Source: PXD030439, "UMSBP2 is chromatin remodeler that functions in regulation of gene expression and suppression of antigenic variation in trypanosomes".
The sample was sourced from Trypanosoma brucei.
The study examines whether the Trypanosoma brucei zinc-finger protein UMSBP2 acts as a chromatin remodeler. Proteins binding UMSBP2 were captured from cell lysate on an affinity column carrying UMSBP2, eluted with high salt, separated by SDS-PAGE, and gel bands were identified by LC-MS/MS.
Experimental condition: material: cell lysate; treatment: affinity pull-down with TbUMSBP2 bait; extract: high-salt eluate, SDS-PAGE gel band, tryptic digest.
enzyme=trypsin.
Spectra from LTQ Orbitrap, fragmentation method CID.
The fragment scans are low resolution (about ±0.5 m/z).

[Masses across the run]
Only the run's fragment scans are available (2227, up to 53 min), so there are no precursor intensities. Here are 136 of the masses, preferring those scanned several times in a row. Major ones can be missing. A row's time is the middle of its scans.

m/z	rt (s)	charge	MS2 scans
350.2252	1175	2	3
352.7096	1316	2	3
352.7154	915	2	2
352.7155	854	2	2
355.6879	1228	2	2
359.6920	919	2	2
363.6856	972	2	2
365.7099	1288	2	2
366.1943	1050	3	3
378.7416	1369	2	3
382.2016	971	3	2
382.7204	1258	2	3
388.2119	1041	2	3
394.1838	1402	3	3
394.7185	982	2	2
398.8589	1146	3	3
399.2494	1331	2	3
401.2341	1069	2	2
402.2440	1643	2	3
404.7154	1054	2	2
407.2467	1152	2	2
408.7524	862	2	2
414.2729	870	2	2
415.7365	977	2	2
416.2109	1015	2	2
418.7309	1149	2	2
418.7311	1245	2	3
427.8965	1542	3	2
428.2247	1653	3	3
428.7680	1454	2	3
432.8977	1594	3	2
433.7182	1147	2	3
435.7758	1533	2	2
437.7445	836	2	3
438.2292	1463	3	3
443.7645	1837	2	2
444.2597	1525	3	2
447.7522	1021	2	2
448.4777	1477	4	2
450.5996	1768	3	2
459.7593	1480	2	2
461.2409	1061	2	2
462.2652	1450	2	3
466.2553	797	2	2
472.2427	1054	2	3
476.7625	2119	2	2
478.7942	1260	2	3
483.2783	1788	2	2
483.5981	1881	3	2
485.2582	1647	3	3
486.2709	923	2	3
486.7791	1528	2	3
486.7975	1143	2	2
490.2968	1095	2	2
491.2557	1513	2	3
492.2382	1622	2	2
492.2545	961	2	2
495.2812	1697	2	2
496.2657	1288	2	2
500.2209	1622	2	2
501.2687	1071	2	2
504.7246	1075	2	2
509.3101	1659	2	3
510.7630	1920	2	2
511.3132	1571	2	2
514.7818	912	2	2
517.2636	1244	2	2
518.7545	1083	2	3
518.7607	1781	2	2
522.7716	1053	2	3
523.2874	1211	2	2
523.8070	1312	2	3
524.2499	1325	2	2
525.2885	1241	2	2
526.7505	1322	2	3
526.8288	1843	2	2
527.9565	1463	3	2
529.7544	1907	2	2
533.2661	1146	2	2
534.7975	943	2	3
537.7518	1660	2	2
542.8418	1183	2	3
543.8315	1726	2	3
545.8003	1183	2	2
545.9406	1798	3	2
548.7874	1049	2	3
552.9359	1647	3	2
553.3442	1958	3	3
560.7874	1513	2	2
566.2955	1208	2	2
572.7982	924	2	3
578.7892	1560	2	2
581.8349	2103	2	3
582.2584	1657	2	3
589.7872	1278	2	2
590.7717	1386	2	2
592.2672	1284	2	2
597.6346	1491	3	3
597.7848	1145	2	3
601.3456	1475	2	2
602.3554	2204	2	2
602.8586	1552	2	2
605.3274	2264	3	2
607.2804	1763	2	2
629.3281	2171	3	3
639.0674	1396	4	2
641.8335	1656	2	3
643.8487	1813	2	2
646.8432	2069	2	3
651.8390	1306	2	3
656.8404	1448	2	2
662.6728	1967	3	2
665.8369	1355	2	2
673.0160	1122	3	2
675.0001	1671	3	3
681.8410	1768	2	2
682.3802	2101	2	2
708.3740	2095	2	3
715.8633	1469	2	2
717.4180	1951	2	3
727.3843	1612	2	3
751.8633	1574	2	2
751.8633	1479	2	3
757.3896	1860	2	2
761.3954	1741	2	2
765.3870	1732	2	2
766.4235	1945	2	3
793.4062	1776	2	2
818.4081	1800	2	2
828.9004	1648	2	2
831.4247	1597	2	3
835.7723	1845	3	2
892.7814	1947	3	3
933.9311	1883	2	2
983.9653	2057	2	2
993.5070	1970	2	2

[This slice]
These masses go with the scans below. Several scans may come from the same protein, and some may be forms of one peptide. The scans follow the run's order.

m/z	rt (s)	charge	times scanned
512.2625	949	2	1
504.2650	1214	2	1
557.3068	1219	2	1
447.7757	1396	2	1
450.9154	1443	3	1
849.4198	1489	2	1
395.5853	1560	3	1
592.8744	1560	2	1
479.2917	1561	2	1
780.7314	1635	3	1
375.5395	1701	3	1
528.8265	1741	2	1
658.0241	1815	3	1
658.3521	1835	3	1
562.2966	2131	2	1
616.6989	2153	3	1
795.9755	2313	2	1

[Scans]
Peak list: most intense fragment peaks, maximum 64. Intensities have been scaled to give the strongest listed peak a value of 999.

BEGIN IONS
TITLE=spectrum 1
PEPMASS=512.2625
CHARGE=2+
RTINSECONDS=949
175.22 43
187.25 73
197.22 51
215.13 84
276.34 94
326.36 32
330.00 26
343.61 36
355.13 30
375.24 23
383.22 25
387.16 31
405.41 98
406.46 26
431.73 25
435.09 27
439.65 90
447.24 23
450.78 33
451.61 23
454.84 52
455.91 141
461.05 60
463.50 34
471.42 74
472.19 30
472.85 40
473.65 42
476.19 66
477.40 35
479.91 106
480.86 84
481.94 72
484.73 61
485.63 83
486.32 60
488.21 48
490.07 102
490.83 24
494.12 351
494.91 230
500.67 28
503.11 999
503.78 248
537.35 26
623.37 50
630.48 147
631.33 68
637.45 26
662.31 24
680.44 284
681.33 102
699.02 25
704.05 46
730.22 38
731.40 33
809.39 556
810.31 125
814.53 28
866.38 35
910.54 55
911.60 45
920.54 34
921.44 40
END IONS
Assignments: 175.22 = y1 +R | 276.34 = y2 +T | 375.24 = y3 +V | 476.19 = y4 +T | 623.37 = y5 +M[Oxidation] | 680.44 = y6 +G | 809.39 = y7 +E | 405.41 = y7²⁺ | 910.54 = y8 +T | 455.91 = y8²⁺ | 215.13 = b2 +LT | 662.31 = y6-H2O | 197.22 = b2-H2O | 383.22 = b4-H2O | 187.25 = a2 | 503.11 = precursor-H2O²⁺ | 681.33 = y6 iso1 | 810.31 = y7 iso1
Suggested sequence: LTEGM[Oxidation]TVTR, 99%
Source protein: SUI1 domain-containing protein (Tb11.03.0700, Q387K7)

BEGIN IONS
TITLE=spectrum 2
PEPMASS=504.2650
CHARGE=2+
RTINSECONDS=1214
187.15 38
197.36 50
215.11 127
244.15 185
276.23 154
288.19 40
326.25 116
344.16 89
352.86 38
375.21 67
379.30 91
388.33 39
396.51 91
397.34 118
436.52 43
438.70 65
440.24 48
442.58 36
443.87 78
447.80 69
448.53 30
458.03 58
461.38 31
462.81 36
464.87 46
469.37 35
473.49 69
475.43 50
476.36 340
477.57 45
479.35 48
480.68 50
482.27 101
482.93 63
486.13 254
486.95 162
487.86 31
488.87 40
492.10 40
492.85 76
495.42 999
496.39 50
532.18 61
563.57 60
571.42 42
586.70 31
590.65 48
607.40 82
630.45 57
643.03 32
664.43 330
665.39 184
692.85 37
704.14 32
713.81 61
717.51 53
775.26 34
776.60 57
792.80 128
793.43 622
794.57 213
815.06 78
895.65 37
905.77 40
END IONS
Compared with scan 1, the neutral mass is about 16.00 Da lighter. The peaks in common include scan 1's b2, y2, y3 and y4. Moved by the same mass, divided by the ion's charge: scan 1's y5 to 607.40, y6 to 664.43, y7 to 793.43, y7²⁺ to 397.34, y8²⁺ to 447.80.
Assignments: 276.23 = y2 +TR | 375.21 = y3 +V | 476.36 = y4 +T | 607.40 = y5 +M | 664.43 = y6 +G | 793.43 = y7 +E | 397.34 = y7²⁺ | 447.80 = y8²⁺ +T | 215.11 = b2 +LT | 344.16 = b3 +E | 326.25 = b3-H2O | 187.15 = a2 | 495.42 = precursor-H2O²⁺ | 665.39 = y6 iso1 | 794.57 = y7 iso1
Suggested sequence: LTEGMTVTR, 99%
Source protein: SUI1 domain-containing protein (Tb11.03.0700, Q387K7)

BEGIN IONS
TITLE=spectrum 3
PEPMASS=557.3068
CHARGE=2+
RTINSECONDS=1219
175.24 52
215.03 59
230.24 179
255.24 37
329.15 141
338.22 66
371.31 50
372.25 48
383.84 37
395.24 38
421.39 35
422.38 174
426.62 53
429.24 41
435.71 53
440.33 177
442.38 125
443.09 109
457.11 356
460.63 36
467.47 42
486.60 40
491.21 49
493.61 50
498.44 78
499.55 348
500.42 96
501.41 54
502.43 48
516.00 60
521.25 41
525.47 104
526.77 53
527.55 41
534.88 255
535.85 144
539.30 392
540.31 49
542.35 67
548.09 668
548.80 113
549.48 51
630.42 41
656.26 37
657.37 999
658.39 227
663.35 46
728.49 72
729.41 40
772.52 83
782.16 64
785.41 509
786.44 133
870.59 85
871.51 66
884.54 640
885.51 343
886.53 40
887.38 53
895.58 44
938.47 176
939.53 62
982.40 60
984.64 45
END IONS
Assignments: 175.24 = y1 +R | 657.37 = y7 | 728.49 = y8 +A | 785.41 = y9 +G | 884.54 = y10 +V | 443.09 = y10²⁺ | 230.24 = b2 +TQ | 329.15 = b3 +V | 457.11 = b5 +GA | 215.03 = y2-NH3 | 542.35 = y6-H2O | 440.33 = b5-NH3 | 429.24 = a5 | 548.09 = precursor-H2O²⁺ | 658.39 = y7 iso1 | 729.41 = y8 iso1 | 786.44 = y9 iso1 | 885.51 = y10 iso1
Suggested sequence: TQVGAPGSLAGR, 90%
Source protein: Eukaryotic translation initiation factor 4E, putative (Tb11.01.3630, Q383A4)

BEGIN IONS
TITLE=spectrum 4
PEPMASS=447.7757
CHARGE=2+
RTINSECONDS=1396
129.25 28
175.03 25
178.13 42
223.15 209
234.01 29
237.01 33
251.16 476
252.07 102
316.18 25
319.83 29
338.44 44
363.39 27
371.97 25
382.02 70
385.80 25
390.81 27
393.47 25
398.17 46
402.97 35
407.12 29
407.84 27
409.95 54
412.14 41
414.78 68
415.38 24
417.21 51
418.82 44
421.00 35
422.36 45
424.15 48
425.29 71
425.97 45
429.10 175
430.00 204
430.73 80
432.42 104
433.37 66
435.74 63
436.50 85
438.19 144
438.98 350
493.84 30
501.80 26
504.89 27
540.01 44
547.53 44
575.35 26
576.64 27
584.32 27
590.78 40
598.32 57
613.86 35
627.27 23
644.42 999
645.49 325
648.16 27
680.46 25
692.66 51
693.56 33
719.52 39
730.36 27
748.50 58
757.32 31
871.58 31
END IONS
Assignments: 644.42 = y6 | 251.16 = b2 +HL | 748.50 = b7 | 417.21 = b4-H2O | 730.36 = b7-H2O | 223.15 = a2 | 438.98 = precursor-H2O²⁺ | 645.49 = y6 iso1
Suggested sequence: HLPSITVK, 95%
Source protein: Ribokinase (Tb11.03.0090, Q387E8)

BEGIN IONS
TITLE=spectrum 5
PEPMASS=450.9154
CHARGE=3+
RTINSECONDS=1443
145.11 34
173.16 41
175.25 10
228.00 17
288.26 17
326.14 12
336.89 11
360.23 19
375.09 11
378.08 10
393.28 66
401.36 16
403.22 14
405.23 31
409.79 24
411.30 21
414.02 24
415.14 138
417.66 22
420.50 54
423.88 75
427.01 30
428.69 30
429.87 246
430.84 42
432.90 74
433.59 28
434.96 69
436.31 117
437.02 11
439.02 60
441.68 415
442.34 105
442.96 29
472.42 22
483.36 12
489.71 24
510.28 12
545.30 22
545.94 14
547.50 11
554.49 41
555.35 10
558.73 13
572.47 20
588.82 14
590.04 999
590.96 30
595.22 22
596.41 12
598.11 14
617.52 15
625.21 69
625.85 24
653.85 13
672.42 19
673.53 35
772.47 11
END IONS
Assignments: 432.90 = y7²⁺ | 489.71 = y8²⁺ +N | 554.49 = y9²⁺ +E | 590.04 = y10²⁺ +A | 173.16 = b2 +TA | 145.11 = a2
Suggested sequence: TAAEND[Methyl]FVTLKK, 35% / TAAE[Methyl]NDFVTLKK, 30% / TAAENDFVTLK[Methyl]K, 20%
Source protein: Keratin, type II cytoskeletal 2 epidermal (KRT2, P35908, Homo sapiens) (or a close relative), a common contaminant

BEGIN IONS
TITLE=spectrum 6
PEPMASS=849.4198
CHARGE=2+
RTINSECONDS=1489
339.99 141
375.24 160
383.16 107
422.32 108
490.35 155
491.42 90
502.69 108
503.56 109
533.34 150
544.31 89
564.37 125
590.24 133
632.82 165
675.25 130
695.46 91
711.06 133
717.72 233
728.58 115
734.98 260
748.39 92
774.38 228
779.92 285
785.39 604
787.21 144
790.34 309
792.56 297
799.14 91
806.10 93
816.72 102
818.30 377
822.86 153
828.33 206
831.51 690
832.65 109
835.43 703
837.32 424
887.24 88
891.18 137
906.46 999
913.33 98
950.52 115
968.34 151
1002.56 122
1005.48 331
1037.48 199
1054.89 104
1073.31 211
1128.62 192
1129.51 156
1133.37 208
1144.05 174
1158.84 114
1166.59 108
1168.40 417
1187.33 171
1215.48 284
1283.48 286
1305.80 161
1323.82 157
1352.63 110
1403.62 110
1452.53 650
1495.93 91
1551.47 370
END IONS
Assignments: 375.24 = y3 +EVK | 533.34 = y5 +SA | 748.39 = y7 +SQ | 835.43 = y8 +S | 906.46 = y9 +A | 1005.48 = y10 +V | 503.56 = y10²⁺ | 1168.40 = y11 +Y | 1283.48 = y12 +D | 785.39 = y15²⁺ +VVS | 792.56 = b7 | 950.52 = b9 +AS | 1037.48 = b10 +S | 1452.53 = b14 | 1551.47 = b15 +V | 1352.63 = y13-H2O | 675.25 = b6-H2O | 774.38 = b7-H2O
Suggested sequence: EVVSDYVASSQSAEVK, 99%
Source protein: 3-hydroxy-3-methylglutaryl coenzyme A reductase (Tb06.26G9.610, Q587C0)

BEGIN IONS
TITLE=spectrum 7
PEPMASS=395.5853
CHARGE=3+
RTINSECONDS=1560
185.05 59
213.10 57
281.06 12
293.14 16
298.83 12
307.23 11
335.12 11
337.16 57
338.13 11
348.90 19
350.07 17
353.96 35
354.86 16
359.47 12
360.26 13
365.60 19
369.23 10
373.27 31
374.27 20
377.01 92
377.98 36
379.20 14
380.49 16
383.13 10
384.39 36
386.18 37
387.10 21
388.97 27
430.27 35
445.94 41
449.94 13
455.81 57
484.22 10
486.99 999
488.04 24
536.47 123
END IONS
Assignments: 430.27 = y7²⁺ | 486.99 = y8²⁺ +L | 536.47 = y9²⁺ +V | 213.10 = b2 +IV
Suggested sequence: IVLIEVSQRK, 90%
Source protein: SUI1 domain-containing protein (Tb11.03.0700, Q387K7)

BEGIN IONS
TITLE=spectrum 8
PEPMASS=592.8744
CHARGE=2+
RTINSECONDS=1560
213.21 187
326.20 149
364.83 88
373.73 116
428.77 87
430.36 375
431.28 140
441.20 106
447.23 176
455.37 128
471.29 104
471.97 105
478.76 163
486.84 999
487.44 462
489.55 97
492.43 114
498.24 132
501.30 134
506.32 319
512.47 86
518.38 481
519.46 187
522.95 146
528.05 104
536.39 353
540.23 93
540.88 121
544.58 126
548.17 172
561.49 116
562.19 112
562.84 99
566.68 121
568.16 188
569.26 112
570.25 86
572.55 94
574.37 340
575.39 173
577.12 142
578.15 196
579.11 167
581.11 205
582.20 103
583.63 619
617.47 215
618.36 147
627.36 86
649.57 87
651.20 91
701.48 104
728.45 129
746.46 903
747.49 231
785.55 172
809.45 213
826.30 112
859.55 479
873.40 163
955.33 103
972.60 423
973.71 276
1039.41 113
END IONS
Same neutral mass as scan 7, at another charge and at about the same time. The peaks in common include that scan's b2, y7²⁺, y8²⁺ and y9²⁺.
Assignments: 431.28 = y3 +QRK | 518.38 = y4 +S | 617.47 = y5 +V | 746.46 = y6 +E | 373.73 = y6²⁺ | 859.55 = y7 +I | 430.36 = y7²⁺ | 972.60 = y8 +L | 486.84 = y8²⁺ | 536.39 = y9²⁺ +V | 213.21 = b2 +IV | 326.20 = b3 +L | 501.30 = y4-NH3 | 728.45 = y6-H2O | 649.57 = b6-H2O | 583.63 = precursor-H2O²⁺ | 519.46 = y4 iso1 | 747.49 = y6 iso1 | 973.71 = y8 iso1
Suggested sequence: IVLIEVSQRK, 99%
Source protein: SUI1 domain-containing protein (Tb11.03.0700, Q387K7)

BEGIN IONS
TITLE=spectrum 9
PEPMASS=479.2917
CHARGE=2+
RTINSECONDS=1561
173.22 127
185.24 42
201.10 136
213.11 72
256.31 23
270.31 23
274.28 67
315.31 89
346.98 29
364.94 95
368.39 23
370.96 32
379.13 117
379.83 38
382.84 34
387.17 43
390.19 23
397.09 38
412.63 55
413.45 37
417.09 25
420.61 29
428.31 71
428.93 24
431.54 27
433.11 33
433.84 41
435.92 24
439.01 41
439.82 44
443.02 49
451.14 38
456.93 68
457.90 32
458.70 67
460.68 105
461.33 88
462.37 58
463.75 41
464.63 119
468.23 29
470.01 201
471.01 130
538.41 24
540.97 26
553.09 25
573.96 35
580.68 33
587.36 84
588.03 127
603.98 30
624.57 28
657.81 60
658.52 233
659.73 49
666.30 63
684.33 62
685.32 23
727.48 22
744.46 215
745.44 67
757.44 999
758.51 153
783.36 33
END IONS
Assignments: 274.28 = y2 +VR | 387.17 = y3 +L | 587.36 = y5 +EA | 658.52 = y6 +A | 757.44 = y7 +V | 379.13 = y7²⁺ | 201.10 = b2 +TV | 684.33 = b7 | 783.36 = b8 +V | 666.30 = b7-H2O | 173.22 = a2 | 685.32 = b7 iso1 | 758.51 = y7 iso1
Suggested sequence: TVVAEALVR, 99%
Source protein: 3-hydroxy-3-methylglutaryl coenzyme A reductase (Tb06.26G9.610, Q587C0)

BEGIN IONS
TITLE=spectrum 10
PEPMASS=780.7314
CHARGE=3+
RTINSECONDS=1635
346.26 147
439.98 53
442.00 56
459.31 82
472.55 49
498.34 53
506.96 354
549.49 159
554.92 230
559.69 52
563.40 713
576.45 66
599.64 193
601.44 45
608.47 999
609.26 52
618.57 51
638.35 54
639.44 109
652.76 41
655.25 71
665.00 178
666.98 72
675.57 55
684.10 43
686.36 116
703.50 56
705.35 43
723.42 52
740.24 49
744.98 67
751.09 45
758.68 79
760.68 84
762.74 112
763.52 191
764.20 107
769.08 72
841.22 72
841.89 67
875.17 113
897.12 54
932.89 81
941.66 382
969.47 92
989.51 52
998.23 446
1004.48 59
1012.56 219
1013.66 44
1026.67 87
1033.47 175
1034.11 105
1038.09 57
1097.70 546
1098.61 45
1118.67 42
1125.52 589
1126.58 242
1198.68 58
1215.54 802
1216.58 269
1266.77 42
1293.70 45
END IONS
Assignments: 346.26 = y3 +AQK | 459.31 = y4 +L | 1118.67 = y11 | 559.69 = y11²⁺ | 1215.54 = y12 +P | 608.47 = y12²⁺ | 665.00 = y13²⁺ +L | 1012.56 = b9 | 506.96 = b9²⁺ | 1125.52 = b10 +L | 563.40 = b10²⁺ | 655.25 = b12²⁺ +PS | 684.10 = b13²⁺ +G | 941.66 = b18²⁺ | 998.23 = b19²⁺ +L | 1033.47 = b20²⁺ +A | 1097.70 = b21²⁺ +Q | 599.64 = y12-H2O²⁺ or y12-NH3²⁺ | 932.89 = b18-NH3²⁺ or b18-H2O²⁺ | 1013.66 = b9 iso1 | 1126.58 = b10 iso1 | 1216.58 = y12 iso1
Suggested sequence: VNNNKEEALLPSGGEEEALAQK, 99%
Source protein: SUI1 domain-containing protein (Tb11.03.0700, Q387K7)

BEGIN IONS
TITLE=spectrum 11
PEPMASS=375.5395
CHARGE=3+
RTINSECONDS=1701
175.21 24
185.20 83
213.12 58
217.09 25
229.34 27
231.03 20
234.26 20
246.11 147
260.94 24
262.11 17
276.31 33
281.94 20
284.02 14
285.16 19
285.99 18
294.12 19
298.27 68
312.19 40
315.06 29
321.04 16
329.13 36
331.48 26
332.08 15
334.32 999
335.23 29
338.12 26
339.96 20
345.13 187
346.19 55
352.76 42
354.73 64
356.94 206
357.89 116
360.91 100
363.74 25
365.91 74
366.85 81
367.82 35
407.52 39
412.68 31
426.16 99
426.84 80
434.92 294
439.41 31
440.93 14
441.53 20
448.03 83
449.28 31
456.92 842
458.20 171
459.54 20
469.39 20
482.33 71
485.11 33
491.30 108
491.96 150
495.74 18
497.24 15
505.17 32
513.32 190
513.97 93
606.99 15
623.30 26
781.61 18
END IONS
Assignments: nothing assigned
Suggested sequence: unknown

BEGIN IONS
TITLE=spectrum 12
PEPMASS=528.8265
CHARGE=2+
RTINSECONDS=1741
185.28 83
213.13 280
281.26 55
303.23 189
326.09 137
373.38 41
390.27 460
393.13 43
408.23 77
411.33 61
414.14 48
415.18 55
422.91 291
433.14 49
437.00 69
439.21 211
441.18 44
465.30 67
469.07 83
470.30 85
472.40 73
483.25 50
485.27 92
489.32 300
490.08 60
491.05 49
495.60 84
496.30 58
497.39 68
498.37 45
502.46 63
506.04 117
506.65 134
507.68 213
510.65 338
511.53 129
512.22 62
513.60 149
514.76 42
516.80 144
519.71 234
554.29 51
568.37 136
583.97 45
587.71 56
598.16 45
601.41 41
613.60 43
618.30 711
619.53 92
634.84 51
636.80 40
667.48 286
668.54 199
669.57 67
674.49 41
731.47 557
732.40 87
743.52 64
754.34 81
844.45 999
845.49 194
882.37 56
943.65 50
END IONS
Relative to scan 8, this peptide measures about 128.10 Da lighter. Shared peaks include scan 8's b2 and b3. Shifted by that mass: scan 8's y3 to 303.23 (y2 here), y4 to 390.27 (y3 here), y5 to 489.32 (y4 here), y6 to 618.30 (y5 here), y7 to 731.47 (y6 here).
Assignments: 303.23 = y2 +QR | 390.27 = y3 +S | 489.32 = y4 +V | 618.30 = y5 +E | 731.47 = y6 +I | 844.45 = y7 +L | 422.91 = y7²⁺ | 943.65 = y8 +V | 213.13 = b2 +IV | 326.09 = b3 +L | 439.21 = b4 +I | 568.37 = b5 +E | 667.48 = b6 +V | 754.34 = b7 +S | 185.28 = a2 | 411.33 = a4 | 519.71 = precursor-H2O²⁺ | 732.40 = y6 iso1 | 845.49 = y7 iso1
Suggested sequence: IVLIEVSQR, 99%
Source protein: SUI1 domain-containing protein (Tb11.03.0700, Q387K7)

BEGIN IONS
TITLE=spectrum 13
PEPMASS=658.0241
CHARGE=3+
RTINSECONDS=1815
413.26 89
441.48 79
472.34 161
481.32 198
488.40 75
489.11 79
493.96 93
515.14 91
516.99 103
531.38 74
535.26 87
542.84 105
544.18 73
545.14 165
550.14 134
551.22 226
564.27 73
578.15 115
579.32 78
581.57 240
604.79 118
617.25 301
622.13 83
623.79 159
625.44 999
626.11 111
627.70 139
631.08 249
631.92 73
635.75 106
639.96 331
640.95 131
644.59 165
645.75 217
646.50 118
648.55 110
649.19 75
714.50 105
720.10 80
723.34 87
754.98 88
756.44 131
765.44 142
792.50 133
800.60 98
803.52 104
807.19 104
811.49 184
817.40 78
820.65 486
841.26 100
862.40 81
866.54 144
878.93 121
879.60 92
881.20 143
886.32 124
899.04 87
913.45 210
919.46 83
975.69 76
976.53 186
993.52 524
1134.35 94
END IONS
Assignments: 879.60 = y8 | 993.52 = y10 +GG | 714.50 = b15²⁺ | 820.65 = b17²⁺ +VI | 913.45 = b19²⁺ +GE | 862.40 = y8-NH3 | 919.46 = y9-NH3 | 976.53 = y10-NH3 | 488.40 = y10-H2O²⁺ | 481.32 = b10-H2O²⁺ | 811.49 = b17-H2O²⁺ | 604.79 = y12²⁺ or b13²⁺ | 765.44 = y7 or b8
Suggested sequence: LGAHSVVTTLGGNGYVIGEK, 90%
Source protein: Ribokinase (Tb11.03.0090, Q387E8)

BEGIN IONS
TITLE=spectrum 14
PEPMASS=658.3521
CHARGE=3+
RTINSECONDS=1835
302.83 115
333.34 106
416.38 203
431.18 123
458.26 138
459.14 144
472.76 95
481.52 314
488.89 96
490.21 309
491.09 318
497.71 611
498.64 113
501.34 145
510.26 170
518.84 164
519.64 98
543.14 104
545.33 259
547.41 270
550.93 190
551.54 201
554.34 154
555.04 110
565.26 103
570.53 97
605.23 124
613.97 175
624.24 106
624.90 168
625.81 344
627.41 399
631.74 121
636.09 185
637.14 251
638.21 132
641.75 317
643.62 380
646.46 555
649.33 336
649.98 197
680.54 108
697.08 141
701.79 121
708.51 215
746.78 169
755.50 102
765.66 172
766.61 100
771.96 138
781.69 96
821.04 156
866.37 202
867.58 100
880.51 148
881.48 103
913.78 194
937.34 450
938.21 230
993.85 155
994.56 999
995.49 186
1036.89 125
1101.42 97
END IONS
Assignments: 545.33 = y5 | 708.51 = y6 +Y | 880.51 = y8 +N[Deamidated]G | 937.34 = y9 +G | 994.56 = y10 +G | 497.71 = y10²⁺ | 554.34 = y11²⁺ +L | 565.26 = b6 | 490.21 = b10²⁺ | 518.84 = b11²⁺ +G | 821.04 = b17²⁺ | 481.52 = b10-H2O²⁺ | 547.41 = b12²⁺ or b6-H2O | 605.23 = y12²⁺ or b13²⁺ | 646.46 = b7-H2O or y13-H2O²⁺ | 866.37 = b9 or y17²⁺ | 881.48 = y8 iso1 | 938.21 = y9 iso1 | 995.49 = y10 iso1
Suggested sequence: LGAHSVVTTLGGN[Deamidated]GYVIGEK, 95%
Source protein: Ribokinase (Tb11.03.0090, Q387E8)

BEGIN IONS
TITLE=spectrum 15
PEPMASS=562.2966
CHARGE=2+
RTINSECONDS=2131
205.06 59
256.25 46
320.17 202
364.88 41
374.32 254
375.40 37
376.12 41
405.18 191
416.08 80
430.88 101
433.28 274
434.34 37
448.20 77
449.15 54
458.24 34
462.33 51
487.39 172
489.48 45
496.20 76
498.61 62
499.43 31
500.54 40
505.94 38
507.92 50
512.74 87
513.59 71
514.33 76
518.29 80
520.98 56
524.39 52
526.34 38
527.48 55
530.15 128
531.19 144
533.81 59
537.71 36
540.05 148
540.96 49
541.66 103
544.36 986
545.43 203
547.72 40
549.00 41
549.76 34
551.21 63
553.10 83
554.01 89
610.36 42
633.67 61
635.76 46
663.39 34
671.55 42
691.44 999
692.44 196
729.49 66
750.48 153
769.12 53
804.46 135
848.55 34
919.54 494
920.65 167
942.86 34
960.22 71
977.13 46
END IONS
Assignments: 374.32 = y3 +NLK | 487.39 = y4 +L | 544.36 = y5 +G | 691.44 = y6 +F | 804.46 = y7 +L | 919.54 = y8 +D | 533.81 = y9²⁺ +M[Oxidation] | 205.06 = b2 +GM[Oxidation] | 320.17 = b3 +D | 433.28 = b4 +L | 750.48 = b7 +FGL | 405.18 = a4 | 375.40 = y3 iso1 | 434.34 = b4 iso1 | 545.43 = y5 iso1 | 692.44 = y6 iso1 | 920.65 = y8 iso1
Suggested sequence: GM[Oxidation]DLFGLNLK, 99%
Source protein: SUI1 domain-containing protein (Tb11.03.0700, Q387K7)

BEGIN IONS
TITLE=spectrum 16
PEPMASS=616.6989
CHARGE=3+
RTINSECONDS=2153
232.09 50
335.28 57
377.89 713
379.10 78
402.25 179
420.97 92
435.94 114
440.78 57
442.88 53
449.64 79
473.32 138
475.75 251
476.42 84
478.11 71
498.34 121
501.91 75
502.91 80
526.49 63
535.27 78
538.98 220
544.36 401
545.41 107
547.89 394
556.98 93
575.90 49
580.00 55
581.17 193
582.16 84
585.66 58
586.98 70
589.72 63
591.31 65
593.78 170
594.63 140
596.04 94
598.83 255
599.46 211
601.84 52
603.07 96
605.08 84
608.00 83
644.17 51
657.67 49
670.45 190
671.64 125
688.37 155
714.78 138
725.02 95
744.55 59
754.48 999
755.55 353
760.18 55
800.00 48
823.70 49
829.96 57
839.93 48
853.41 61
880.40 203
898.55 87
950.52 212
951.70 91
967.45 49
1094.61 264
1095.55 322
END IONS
Assignments: 232.09 = y2 +GR | 402.25 = y4 +GL | 473.32 = y5 +A | 544.36 = y6 +A | 754.48 = y8 +PI | 377.89 = y8²⁺ | 853.41 = y9 +V | 950.52 = y10 +P | 475.75 = y10²⁺ | 581.17 = y12²⁺ +PL | 688.37 = b6 | 898.55 = b8 +PL | 498.34 = b9²⁺ +P | 1094.61 = b10 +V | 547.89 = b10²⁺ | 670.45 = b6-H2O | 880.40 = b8-H2O | 538.98 = b10-H2O²⁺ | 800.00 = b16-H2O²⁺ | 714.78 = y15²⁺ or b14-H2O²⁺ | 545.41 = y6 iso1 | 755.55 = y8 iso1 | 951.70 = y10 iso1
Suggested sequence: EKYPVAPLPVPIAAGLGR, 99%
Source protein: Uncharacterized protein (Tb06.3A7.700, Q585C7)

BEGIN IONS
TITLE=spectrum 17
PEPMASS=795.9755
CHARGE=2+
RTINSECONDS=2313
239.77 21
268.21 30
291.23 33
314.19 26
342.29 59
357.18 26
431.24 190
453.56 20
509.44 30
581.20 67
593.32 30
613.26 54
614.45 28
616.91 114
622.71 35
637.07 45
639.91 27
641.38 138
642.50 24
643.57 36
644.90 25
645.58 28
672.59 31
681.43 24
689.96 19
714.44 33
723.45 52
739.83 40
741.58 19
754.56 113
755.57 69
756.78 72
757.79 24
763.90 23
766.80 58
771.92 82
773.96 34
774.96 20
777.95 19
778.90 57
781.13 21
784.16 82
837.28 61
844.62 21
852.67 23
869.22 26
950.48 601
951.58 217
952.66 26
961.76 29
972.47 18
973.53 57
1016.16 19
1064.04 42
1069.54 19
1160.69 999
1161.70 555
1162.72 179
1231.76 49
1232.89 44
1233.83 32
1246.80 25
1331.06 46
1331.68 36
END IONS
Relative to scan 16, this peptide measures about 257.14 Da lighter. The peaks in common include that scan's y8 and y10. Shifted by that mass: scan 16's b6 to 431.24 (b4 here), b8 to 641.38 (b6 here).
Assignments: 754.56 = y8 | 950.48 = y10 +PV | 1160.69 = y12 +PL | 1231.76 = y13 +A | 714.44 = y15²⁺ +PV | 431.24 = b4 | 641.38 = b6 +PL | 1246.80 = b13 | 342.29 = b3-H2O | 613.26 = a6 | 642.50 = b6 iso1 | 755.57 = y8 iso1 | 951.58 = y10 iso1 | 1161.70 = y12 iso1 | 1232.89 = y13 iso1
Suggested sequence: YPVAPLPVPIAAGLGR, 99%
Source protein: Uncharacterized protein (Tb06.3A7.700, Q585C7)

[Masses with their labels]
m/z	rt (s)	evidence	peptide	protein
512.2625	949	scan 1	LTEGM[Oxidation]TVTR	SUI1 domain-containing protein (Q387K7)
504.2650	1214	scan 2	LTEGMTVTR	SUI1 domain-containing protein (Q387K7)
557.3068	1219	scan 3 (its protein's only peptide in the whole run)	TQVGAPGSLAGR	Eukaryotic translation initiation factor 4E, putative (Q383A4) (rests on one peptide)
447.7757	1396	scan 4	HLPSITVK	Ribokinase (Q387E8)
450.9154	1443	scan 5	TAAEND[Methyl]FVTLKK (site uncertain)	KRT2 of Homo sapiens (or a close relative), a contaminant
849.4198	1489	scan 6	EVVSDYVASSQSAEVK	Tb06.26G9.610
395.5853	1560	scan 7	IVLIEVSQRK	SUI1 domain-containing protein (Q387K7)
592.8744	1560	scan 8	IVLIEVSQRK	SUI1 domain-containing protein (Q387K7)
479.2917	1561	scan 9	TVVAEALVR	Tb06.26G9.610
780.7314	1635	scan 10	VNNNKEEALLPSGGEEEALAQK	SUI1 domain-containing protein (Q387K7)
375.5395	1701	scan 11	unknown	-
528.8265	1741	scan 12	IVLIEVSQR	SUI1 domain-containing protein (Q387K7)
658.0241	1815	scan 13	LGAHSVVTTLGGNGYVIGEK	Ribokinase (Q387E8)
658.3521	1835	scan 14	LGAHSVVTTLGGN[Deamidated]GYVIGEK	Ribokinase (Q387E8)
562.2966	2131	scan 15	GM[Oxidation]DLFGLNLK	SUI1 domain-containing protein (Q387K7)
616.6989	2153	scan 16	EKYPVAPLPVPIAAGLGR	Tb06.3A7.700
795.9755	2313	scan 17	YPVAPLPVPIAAGLGR	Tb06.3A7.700

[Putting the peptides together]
- Scans 1, 2, 7, 8, 10, 12 and 15: 5 peptides of SUI1 domain-containing protein (Tb11.03.0700, Q387K7). These scans cover residues 164-194, 268-277 and 287-296 of its 362 residues.
- Scans 4, 13 and 14: 2 peptides of Ribokinase (Tb11.03.0090, Q387E8). These scans cover residues 237-256 and 262-269 of its 333 residues.
- Scans 6 and 9: 2 peptides of 3-hydroxy-3-methylglutaryl coenzyme A reductase (Tb06.26G9.610, Q587C0). These scans cover residues 56-71 and 269-277 of its 434 residues.
- Scans 16 and 17: 2 peptides of Uncharacterized protein (Tb06.3A7.700, Q585C7). These scans cover residues 37-54 of its 468 residues.